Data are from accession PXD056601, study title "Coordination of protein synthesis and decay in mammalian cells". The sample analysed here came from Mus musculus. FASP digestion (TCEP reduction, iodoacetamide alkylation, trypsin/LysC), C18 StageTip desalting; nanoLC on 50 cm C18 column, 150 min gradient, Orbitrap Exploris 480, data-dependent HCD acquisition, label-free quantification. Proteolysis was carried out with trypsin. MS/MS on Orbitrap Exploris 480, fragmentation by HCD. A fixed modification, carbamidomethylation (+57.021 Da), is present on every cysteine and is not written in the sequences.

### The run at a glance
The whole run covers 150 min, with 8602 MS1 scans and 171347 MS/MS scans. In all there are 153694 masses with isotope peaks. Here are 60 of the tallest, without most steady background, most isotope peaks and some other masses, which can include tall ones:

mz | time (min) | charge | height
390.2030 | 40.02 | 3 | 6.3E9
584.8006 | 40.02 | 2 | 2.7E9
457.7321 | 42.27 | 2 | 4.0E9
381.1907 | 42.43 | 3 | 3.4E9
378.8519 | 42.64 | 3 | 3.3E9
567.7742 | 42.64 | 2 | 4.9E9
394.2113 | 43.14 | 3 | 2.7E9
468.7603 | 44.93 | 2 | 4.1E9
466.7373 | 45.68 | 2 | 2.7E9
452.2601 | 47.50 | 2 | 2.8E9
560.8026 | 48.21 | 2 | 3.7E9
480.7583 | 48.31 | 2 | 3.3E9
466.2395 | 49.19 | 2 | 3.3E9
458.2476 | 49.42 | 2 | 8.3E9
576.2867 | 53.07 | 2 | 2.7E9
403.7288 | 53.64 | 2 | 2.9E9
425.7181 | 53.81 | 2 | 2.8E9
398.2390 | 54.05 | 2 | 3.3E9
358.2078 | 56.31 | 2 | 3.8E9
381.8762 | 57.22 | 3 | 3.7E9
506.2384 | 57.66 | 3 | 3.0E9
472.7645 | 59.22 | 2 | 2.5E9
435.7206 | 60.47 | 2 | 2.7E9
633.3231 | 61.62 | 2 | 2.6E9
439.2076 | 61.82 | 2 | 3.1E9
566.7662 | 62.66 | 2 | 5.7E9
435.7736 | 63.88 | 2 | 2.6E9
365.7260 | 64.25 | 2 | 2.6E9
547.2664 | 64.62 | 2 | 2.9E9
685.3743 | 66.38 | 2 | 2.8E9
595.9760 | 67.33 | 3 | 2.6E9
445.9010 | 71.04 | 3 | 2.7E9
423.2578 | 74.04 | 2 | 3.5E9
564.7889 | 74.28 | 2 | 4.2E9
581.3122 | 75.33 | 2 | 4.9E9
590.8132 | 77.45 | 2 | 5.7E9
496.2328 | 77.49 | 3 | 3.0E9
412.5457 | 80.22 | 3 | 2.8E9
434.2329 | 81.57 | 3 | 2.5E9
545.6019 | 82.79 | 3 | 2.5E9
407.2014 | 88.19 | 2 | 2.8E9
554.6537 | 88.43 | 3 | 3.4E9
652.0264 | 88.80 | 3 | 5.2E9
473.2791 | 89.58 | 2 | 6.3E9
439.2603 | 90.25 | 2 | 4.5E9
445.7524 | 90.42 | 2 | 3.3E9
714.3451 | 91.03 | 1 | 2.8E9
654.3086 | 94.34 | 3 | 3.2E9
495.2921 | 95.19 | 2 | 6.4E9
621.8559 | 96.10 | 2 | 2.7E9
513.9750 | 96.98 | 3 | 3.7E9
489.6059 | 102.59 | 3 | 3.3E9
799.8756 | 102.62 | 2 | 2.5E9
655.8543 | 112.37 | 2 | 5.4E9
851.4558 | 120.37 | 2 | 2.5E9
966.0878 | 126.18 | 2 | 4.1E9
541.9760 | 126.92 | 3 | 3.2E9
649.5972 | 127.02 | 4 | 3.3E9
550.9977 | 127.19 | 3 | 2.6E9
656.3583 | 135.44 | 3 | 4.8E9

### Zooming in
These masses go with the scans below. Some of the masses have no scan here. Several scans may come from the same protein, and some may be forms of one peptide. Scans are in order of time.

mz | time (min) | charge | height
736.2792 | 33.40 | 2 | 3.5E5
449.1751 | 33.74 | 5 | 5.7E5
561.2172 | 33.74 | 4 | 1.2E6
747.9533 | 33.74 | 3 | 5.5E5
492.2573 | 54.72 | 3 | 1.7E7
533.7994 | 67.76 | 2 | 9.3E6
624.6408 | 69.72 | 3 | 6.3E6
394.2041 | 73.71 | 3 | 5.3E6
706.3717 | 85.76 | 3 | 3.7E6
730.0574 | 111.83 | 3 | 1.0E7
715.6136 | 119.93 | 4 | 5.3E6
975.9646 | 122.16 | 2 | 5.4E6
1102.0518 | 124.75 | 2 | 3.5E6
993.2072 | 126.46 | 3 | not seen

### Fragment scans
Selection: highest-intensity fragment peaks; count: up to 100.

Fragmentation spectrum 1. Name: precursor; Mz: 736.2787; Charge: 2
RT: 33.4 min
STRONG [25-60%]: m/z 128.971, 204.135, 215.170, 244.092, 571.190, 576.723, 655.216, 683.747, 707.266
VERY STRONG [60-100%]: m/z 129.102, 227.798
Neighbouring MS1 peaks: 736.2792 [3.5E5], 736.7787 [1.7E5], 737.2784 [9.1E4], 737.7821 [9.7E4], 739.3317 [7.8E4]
Top hit: MCKDEDECAEGK - uncertain
Source protein: Fibrillin-1 (Fbn1, Q61554), if the peptide is right
Ions assigned:
- y1-H2O, 129.102
- y2, 204.135

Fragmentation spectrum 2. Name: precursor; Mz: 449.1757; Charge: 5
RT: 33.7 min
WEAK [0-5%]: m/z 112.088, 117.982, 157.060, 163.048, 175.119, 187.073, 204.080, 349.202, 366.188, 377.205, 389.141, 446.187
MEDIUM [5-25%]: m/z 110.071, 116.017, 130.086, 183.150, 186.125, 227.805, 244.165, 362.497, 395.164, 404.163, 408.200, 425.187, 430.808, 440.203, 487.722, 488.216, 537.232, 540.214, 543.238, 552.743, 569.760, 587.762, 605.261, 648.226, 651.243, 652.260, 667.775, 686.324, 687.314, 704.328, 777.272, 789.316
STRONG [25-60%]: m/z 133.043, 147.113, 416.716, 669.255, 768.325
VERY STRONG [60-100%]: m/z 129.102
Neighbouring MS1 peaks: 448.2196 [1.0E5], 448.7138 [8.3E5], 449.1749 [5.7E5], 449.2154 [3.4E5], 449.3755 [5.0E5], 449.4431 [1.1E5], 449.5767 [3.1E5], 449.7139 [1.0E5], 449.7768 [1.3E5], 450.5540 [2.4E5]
Top hit: MCKDEDECAEGKHDCTEK - probable
Source protein: Fibrillin-1 (Fbn1, Q61554)
Ions assigned:
- y1-H2O, 129.102
- y1, 147.113
- immonium C(cam), 133.043
- y1-NH3, 130.086
- immonium H, 110.071
- y8++, 487.722
- y10++, 587.762
- y9-H2O++, 543.238
- y6, 789.316
- y11++, 667.775
- y5, 652.260
- y6++, 395.164
- y4, 537.232
- y3, 377.205

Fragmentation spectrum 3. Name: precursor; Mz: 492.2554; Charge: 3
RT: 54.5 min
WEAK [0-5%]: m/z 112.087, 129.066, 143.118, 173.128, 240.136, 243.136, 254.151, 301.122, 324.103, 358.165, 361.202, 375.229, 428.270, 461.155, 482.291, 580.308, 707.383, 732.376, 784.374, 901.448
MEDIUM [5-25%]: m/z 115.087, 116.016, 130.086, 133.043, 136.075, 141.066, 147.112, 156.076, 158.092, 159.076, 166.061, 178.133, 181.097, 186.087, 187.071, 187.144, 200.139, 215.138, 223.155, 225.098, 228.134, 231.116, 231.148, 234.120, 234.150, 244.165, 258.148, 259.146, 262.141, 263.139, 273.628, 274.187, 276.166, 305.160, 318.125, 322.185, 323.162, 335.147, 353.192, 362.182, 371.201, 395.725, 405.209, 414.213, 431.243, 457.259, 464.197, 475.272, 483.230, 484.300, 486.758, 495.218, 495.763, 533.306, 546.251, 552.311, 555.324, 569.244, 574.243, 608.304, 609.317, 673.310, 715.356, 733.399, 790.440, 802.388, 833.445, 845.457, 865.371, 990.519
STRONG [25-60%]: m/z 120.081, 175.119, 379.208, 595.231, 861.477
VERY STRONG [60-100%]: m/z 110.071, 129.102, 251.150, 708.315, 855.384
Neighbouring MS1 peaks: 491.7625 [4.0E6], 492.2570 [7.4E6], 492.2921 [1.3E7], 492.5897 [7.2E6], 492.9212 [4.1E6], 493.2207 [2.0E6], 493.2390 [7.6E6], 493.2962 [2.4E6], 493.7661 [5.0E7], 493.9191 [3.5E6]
Top hit: ADANLEAGSLKETR - secure
Source protein: Fibrillin-1 (Fbn1, Q61554)
Ions assigned:
- y1, 175.119
- y8, 861.477
- y7, 790.440
- b2, 187.071
- y9, 990.519
- a2, 159.076
- y2, 276.166
- y8++, 431.243
- y9++, 495.763
- y1-NH3, 158.092
- y9-H2O++, 486.758
- y4, 533.306
- y10++, 552.311
- y3, 405.209
- y4-H2O++, 258.148
- y7++, 395.725
- immonium R-NH3, 112.087

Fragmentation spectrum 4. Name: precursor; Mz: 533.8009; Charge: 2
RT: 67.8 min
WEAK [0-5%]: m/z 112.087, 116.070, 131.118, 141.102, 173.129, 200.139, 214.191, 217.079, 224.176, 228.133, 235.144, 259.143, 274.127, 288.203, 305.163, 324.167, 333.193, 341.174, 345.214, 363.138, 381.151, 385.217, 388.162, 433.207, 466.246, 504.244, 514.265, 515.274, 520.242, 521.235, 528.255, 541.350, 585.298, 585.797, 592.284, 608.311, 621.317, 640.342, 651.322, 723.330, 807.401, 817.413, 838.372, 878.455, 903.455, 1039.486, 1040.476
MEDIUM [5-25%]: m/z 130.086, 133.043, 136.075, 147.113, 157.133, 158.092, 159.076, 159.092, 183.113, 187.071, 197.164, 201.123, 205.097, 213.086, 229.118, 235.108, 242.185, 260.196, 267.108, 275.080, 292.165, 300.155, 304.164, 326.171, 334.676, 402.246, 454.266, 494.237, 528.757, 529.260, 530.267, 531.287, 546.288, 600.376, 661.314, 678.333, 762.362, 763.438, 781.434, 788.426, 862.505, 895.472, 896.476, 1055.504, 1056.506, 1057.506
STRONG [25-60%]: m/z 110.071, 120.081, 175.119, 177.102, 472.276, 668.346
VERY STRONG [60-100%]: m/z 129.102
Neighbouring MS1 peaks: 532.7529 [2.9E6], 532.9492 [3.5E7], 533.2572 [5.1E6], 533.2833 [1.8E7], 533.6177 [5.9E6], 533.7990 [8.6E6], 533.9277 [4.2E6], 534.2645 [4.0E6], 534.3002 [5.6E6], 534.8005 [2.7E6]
Top hit: GFVYKPDLK - secure
Source protein: Fibrillin-1 (Fbn1, Q61554)
Ions assigned:
- y1-H2O, 129.102
- a2, 177.102
- y4, 472.276
- immonium F, 120.081
- immonium Y, 136.075
- y2, 260.196
- y1, 147.113
- b2, 205.097
- y6, 763.438
- b3, 304.164
- y1-NH3, 130.086
- y5, 600.376
- int PDL, 326.171
- y7, 862.505
- y2-H2O, 242.185
- y4-H2O, 454.266
- b8-NH3, 903.455
- b7, 807.401
- int YKPD, 504.244

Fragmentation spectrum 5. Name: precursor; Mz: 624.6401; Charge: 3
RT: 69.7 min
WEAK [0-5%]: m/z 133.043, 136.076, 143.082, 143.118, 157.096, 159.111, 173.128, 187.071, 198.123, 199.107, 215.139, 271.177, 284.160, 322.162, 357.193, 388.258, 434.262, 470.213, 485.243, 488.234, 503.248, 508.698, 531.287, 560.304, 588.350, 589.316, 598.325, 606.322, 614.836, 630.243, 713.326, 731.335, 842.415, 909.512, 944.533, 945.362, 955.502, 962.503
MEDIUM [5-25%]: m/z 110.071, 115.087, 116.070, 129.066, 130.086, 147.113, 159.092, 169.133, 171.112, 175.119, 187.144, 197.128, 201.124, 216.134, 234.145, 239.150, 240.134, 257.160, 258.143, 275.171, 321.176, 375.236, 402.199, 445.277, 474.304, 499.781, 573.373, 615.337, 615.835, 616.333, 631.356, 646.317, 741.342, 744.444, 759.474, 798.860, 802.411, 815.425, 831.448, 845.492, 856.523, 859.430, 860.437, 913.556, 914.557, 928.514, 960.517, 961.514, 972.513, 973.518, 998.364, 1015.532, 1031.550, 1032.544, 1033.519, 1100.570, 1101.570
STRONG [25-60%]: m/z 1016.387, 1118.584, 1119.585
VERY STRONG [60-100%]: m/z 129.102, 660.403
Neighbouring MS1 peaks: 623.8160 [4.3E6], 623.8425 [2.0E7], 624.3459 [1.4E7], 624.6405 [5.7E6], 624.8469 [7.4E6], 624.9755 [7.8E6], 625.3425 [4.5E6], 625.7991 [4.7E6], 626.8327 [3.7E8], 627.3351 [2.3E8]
Top hit: AGEEERGDGDPVSVVTVR - probable
Source protein: FH1/FH2 domain-containing protein 1 (Fhod1, Q6P9Q4)
Ions assigned:
- y6, 660.403
- b10, 1016.387
- y2-NH3, 257.160
- y1, 175.119
- y4, 474.304
- y5, 573.373
- y8, 856.523
- y7, 759.474
- b2, 129.066
- y3, 375.236
- b10++, 508.698
- int PVS, 284.160
Probably co-isolated: KSADTLWGIQK, 2+, precursor 623.84. Ions: y1 147.113, b2 216.134, y2 275.171, y3 388.258, b4 402.199, y4 445.277, b5 503.248, b6 616.333, y5 631.356, y6 744.444, b7 802.411, y7 845.492, b8 859.430, y8 960.517, b9 972.513, y9 1031.550, b10 1100.570, y10 1118.584

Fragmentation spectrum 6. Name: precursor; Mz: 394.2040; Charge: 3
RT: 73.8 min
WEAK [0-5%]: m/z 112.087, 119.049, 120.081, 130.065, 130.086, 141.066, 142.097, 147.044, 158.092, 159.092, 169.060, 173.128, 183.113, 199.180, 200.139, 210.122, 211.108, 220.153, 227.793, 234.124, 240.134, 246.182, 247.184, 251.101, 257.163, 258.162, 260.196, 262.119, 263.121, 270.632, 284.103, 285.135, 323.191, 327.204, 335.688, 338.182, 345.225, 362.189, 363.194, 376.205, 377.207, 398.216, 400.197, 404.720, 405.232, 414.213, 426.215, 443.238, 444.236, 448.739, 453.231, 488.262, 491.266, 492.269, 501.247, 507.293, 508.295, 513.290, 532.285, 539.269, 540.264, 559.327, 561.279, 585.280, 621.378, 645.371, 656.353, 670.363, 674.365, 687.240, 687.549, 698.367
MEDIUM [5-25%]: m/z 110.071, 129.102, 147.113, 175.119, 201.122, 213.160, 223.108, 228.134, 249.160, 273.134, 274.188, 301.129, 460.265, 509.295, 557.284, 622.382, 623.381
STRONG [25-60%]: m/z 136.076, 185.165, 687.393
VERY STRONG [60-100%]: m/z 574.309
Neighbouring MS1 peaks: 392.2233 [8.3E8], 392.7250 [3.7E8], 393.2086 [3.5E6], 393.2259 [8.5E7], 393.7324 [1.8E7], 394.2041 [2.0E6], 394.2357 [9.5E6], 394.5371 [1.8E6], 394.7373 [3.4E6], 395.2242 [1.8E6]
Top hit: EGVSYLHFTK - outside chance
Source protein: Fibrillin-1 (Fbn1, Q61554), if the peptide is right
Ions assigned:
- immonium Y, 136.076
- y1-H2O, 129.102
- y1, 147.113
- immonium H, 110.071
- y1-NH3, 130.086
- y4, 532.285
- immonium F, 120.081
- y5, 645.371
- b2-H2O, 169.060
- y6++, 404.720
- y5++, 323.191

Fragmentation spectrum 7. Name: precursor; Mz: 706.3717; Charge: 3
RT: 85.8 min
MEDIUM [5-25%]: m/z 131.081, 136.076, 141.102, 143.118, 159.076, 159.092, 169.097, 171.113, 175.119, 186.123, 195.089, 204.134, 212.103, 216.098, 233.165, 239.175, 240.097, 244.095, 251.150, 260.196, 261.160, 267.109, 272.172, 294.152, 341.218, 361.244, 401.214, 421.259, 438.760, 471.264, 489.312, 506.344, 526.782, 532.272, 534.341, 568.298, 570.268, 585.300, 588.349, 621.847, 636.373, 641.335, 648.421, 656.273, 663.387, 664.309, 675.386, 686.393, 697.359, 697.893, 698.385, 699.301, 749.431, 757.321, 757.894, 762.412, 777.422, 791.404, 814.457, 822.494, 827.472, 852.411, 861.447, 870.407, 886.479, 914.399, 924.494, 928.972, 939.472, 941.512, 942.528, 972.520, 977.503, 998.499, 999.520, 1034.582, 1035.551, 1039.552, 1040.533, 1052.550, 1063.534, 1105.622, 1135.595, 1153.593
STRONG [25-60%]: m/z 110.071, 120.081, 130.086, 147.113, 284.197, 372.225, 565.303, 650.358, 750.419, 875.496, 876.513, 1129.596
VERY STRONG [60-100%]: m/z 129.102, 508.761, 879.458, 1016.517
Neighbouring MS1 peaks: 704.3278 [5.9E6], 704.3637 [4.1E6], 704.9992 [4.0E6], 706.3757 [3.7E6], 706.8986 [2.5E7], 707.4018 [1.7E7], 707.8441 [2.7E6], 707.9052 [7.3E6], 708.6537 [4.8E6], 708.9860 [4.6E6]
Top hit: FLENVAAAETEKQAALAQGR - probable
Source protein: FH1/FH2 domain-containing protein 1 (Fhod1, Q6P9Q4)
Ions assigned:
- b17++, 879.458
- immonium F, 120.081
- y1, 175.119
- a2, 233.165
- y7, 686.393
- y8, 814.457
- y15++, 757.894
- y18++, 928.972
- b2, 261.160
- b5-H2O, 585.300
Probably co-isolated: IGILHENFQTLK, 2+, precursor 706.90. Ions: y1 147.113, b2 171.113, y2 260.196, b3 284.197, y3 361.244, b5 534.341, y5 636.373, y6 750.419, b7 777.422, b8 924.494, y8 1016.517, b9 1052.550, y9 1129.596, b10 1153.593

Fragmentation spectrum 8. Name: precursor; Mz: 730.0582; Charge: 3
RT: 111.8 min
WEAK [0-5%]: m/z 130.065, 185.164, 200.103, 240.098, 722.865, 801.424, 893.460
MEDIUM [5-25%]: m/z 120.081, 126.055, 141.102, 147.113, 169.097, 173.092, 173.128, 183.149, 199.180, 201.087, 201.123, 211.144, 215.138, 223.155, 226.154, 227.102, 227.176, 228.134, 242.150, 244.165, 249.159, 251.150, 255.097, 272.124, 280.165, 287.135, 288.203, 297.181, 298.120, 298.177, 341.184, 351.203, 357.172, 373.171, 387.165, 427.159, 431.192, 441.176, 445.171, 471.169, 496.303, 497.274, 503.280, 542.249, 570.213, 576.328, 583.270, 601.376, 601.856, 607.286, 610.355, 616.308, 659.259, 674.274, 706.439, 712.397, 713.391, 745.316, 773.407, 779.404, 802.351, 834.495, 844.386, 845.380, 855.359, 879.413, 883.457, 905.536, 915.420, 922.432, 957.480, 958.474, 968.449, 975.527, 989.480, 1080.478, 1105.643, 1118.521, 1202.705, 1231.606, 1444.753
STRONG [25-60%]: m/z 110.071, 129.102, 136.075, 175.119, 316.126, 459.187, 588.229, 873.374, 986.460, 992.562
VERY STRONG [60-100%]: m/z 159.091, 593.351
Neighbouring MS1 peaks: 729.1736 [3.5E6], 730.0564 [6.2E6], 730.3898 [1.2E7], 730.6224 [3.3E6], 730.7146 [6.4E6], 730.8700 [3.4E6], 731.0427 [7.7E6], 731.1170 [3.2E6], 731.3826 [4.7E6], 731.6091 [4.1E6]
Top hit: APTCSLDGALPLSAQIPALHR - secure
Source protein: FH1/FH2 domain-containing protein 1 (Fhod1, Q6P9Q4)
Ions assigned:
- y5, 593.351
- immonium H, 110.071
- b10, 986.460
- y9, 992.562
- y1, 175.119
- b9, 873.374
- y11, 1202.705
- y6, 706.439
- y7, 834.495
- y8, 905.536
- int PLS-H2O, 280.165
- int PLS, 298.177
- int PLSAQ, 497.274
- y10, 1105.643
- b8, 802.351
- b10-H2O, 968.449
- y5++, 297.181
- b9-H2O, 855.359
- y5-NH3, 576.328
- a2, 141.102
- y9-NH3, 975.527
- b2, 169.097
- b7, 745.316
- a3, 242.150
- y11++, 601.856
- a9, 845.380
- int SLDG, 373.171
- int SAQ, 287.135
- int PLSAQI, 610.355
- y4, 496.303
Probably co-isolated: YLQEVINVLETDGHFREK, 3+, precursor 730.71. Ions: y1 147.113, y6 773.407, y8 989.480, y9 1118.521, y10 1231.606

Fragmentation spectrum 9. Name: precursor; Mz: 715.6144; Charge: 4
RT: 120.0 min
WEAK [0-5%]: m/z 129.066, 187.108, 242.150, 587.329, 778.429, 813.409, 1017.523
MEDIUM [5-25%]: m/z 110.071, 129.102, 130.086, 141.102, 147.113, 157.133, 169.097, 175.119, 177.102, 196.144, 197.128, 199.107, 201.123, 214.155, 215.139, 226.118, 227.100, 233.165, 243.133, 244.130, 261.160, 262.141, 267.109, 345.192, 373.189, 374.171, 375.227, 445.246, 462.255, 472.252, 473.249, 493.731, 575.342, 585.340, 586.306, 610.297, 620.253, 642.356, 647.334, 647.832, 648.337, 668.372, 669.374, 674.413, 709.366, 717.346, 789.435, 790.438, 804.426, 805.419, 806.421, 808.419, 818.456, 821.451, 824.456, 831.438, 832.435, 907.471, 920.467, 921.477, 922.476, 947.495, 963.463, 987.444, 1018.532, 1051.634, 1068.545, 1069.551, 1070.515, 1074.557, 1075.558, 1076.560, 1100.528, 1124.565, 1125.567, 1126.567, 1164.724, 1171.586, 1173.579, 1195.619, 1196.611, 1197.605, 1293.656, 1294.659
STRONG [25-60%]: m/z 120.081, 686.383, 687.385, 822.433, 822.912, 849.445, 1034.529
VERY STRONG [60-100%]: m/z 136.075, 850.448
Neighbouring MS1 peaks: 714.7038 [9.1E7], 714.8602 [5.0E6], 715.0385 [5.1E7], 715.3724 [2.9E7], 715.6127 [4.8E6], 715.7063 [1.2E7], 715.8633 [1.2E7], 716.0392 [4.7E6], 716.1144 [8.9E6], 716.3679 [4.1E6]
Top hit: QIFQEDKDLVPEFVHSEGLSCLIR - probable
Source protein: FH1/FH2 domain-containing protein 1 (Fhod1, Q6P9Q4)
Ions assigned:
- immonium F, 120.081
- y9, 1034.529
- y10, 1171.586
- immonium H, 110.071
- int PEF, 374.171
- b8-NH3, 987.444
- y12+++, 473.249
- a2, 214.155
- y1, 175.119
- y8, 947.495
- y7, 818.456
- b8-H2O++, 493.731
- y12++, 709.366
- b9-NH3, 1100.528
- int PEFVH, 610.297
- b2, 242.150
- y14-H2O++, 813.409
Probably co-isolated: VRTDITYPAGFMDVISIDK, 3+, precursor 714.37. Ions: y1 147.113, y2 262.141, y4 462.255, b4 472.252, y5 575.342, y6 674.413, b6 686.383, y7 789.435, b7 849.445, b10 1074.557, y10 1124.565

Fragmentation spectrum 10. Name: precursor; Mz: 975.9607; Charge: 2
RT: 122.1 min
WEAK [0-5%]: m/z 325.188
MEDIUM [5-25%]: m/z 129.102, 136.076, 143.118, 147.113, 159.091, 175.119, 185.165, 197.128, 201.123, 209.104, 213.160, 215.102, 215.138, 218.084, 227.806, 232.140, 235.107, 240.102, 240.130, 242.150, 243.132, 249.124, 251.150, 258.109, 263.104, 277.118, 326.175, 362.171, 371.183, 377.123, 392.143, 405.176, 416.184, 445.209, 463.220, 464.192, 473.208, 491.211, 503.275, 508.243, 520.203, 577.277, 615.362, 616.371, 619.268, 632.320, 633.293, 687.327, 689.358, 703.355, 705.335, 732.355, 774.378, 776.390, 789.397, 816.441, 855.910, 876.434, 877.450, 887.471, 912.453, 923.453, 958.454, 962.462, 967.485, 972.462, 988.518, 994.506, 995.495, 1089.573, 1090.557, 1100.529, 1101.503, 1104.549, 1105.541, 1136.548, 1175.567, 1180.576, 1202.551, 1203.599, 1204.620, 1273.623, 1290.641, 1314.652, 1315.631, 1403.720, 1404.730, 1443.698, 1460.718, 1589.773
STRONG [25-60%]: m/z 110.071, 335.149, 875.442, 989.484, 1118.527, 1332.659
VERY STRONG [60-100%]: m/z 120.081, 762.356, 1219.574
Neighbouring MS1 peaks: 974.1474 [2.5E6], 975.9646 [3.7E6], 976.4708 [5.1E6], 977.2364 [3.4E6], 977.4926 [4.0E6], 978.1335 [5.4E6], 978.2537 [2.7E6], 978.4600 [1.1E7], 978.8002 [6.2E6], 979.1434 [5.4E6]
Top hit: VDFEQLTENLGQLECR - secure
Source protein: FH1/FH2 domain-containing protein 1 (Fhod1, Q6P9Q4)
Ions assigned:
- y10, 1219.574
- y6, 762.356
- immonium F, 120.081
- y9, 1118.527
- y8, 989.484
- y11, 1332.659
- y2, 335.149
- y7, 875.442
- y4, 577.277
- y1, 175.119
- y3, 464.192
- int FE, 277.118
- y12, 1460.718
- b3, 362.171
- int FEQ, 405.176
- b4, 491.211
- y5, 705.335
- int EQ, 258.109
- b2, 215.102
- int DFEQ, 520.203
- y12-NH3, 1443.698
- b5, 619.268
- int DFE, 392.143
- y10-NH3, 1202.551
- int DF, 263.104
- int DF-CO, 235.107
- int QL, 242.150
- y9-NH3, 1101.503
- int LE, 243.132
- int FE-CO, 249.124
- int LT, 215.138
- int LT-H2O, 197.128
- b6, 732.355
- y11-NH3, 1315.631
- y5-H2O, 687.327
- y11-H2O, 1314.652
- y8-NH3, 972.462
- a4, 463.220
- b4-H2O, 473.208
- y13, 1589.773

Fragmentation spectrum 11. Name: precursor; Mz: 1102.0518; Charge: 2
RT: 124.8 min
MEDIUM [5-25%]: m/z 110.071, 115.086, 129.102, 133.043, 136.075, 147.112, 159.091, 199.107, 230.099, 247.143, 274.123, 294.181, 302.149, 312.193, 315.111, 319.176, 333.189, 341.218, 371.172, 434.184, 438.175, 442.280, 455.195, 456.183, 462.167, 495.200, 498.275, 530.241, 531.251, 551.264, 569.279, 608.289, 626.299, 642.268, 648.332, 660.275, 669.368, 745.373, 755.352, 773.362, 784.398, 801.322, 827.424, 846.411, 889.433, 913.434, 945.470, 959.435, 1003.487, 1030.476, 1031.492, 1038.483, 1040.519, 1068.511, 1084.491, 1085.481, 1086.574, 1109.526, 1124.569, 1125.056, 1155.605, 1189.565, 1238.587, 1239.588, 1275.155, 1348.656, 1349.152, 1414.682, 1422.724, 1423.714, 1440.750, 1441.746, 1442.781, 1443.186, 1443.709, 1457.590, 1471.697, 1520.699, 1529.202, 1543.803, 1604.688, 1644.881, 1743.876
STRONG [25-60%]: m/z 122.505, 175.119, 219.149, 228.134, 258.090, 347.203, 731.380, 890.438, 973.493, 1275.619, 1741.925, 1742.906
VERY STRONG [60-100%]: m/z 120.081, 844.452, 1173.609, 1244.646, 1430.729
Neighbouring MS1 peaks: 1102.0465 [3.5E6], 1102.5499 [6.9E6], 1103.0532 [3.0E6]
Top hit: FGPCPTLWASLEPVSVDTAR - probable
Source protein: FH1/FH2 domain-containing protein 1 (Fhod1, Q6P9Q4)
Ions assigned:
- y12, 1244.646
- y13, 1430.729
- y8, 844.452
- immonium F, 120.081
- y11, 1173.609
- y16, 1741.925
- y9, 973.493
- int PC, 258.090
- y3, 347.203
- y1, 175.119
- y10, 1086.574
- int GPC, 315.111
- y14, 1543.803
- y11-H2O, 1155.605
- b7-H2O, 755.352
- b7, 773.362
- y6, 648.332
- immonium C(cam), 133.043
- b3, 302.149
- a7, 745.373
- int PTL-H2O, 294.181
- b8, 959.435
- b6, 660.275
- b9, 1030.476
- int PTL, 312.193
- y15, 1644.881
- b6-H2O, 642.268
- int PT, 199.107
- y8-NH3, 827.424
- immonium W, 159.091

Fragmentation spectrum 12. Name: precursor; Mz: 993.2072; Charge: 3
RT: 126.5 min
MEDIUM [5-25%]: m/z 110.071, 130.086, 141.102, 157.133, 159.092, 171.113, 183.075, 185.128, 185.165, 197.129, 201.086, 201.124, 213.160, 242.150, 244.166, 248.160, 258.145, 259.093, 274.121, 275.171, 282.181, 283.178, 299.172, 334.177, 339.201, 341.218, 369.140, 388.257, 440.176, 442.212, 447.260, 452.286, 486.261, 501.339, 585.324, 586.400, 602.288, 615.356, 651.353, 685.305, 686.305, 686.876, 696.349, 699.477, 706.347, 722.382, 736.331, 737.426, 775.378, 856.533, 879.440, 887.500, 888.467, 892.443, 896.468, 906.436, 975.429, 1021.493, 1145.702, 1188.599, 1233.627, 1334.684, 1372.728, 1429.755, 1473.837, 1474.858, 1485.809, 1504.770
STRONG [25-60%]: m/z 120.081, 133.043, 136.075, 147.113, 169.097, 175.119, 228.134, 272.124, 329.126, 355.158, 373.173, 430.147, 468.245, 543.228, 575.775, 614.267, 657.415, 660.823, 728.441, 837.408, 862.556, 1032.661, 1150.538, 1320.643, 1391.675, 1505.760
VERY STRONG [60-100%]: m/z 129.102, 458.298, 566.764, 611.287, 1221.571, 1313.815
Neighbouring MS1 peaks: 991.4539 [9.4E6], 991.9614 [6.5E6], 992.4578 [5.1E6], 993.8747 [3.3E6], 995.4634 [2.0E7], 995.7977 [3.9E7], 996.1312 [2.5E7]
Top hit: [Acetyl]-SAATIVHDPSEAVALCPALGLYLKPITK - secure
Source protein: A-kinase anchoring protein 17A (Akap17a, A0AAA9WW07)
Ions assigned:
- b12, 1221.571
- y12, 1313.815
- y1-H2O, 129.102
- y4, 458.298
- b12++, 611.287
- b11-H2O++, 566.764
- b5-H2O, 468.245
- b14, 1391.675
- b8, 837.408
- immonium C(cam), 133.043
- immonium Y, 136.075
- y9, 1032.661
- b11++, 575.775
- b13, 1320.643
- b11, 1150.538
- y12++, 657.415
- b4-H2O, 355.158
- b13++, 660.823
- y1, 147.113
- int PA, 169.097
- int CPA, 329.126
- y7, 862.556
- b4, 373.173
- b3, 272.124
- b5, 486.261
- y5, 586.400
- int GLY, 334.177
- int IV-CO, 185.165
- immonium H, 110.071
- b14++, 696.349
- int IV, 213.160
- b12-H2O++, 602.288
- int PA-CO, 141.102
- int PAL, 282.181
- b2-H2O, 183.075
- y13, 1473.837
- int LC, 274.121
- b15, 1504.770
- b7, 722.382
- int AL, 185.128
- y2, 248.160
- b6, 585.324
- int LGLY, 447.260
- y6, 699.477
- int AV, 171.113
- y1-NH3, 130.086
- int PALG, 339.201
- int AL-CO, 157.133
- int ALCP, 442.212
- y13++, 737.426
- int PALGL, 452.286
- int AVA, 242.150
- b10, 1021.493
- b2, 201.086

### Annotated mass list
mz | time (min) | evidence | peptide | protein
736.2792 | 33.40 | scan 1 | MCKDEDECAEGK (uncertain) | Fbn1, if the peptide is right
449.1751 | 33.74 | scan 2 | MCKDEDECAEGKHDCTEK | Fbn1
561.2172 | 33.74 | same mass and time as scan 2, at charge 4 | MCKDEDECAEGKHDCTEK | Fbn1
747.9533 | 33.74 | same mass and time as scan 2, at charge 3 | MCKDEDECAEGKHDCTEK | Fbn1
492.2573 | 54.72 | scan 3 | ADANLEAGSLKETR | Fbn1
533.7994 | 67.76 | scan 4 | GFVYKPDLK | Fbn1
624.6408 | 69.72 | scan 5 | AGEEERGDGDPVSVVTVR | Fhod1
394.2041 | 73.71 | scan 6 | EGVSYLHFTK (only a guess) | Fbn1, if the peptide is right
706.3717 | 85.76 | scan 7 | FLENVAAAETEKQAALAQGR | Fhod1
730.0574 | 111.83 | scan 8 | APTCSLDGALPLSAQIPALHR | Fhod1
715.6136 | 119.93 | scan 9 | QIFQEDKDLVPEFVHSEGLSCLIR | Fhod1
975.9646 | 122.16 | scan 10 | VDFEQLTENLGQLECR | Fhod1
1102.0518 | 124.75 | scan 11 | FGPCPTLWASLEPVSVDTAR | Fhod1
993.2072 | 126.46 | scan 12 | [Acetyl]-SAATIVHDPSEAVALCPALGLYLKPITK | Akap17a

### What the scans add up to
- Scans 2, 3 and 4: 3 peptides of Fibrillin-1 (Fbn1, Q61554). These scans cover residues 25-38, 797-805 and 2246-2263 of its 2873 residues. Scans 1 and 6 may belong here too.
- Scans 5, 7, 8, 9, 10 and 11: 6 peptides of FH1/FH2 domain-containing protein 1 (Fhod1, Q6P9Q4). These scans cover residues 2-19, 40-60, 144-167, 447-466, 679-698 and 922-937 of its 1197 residues.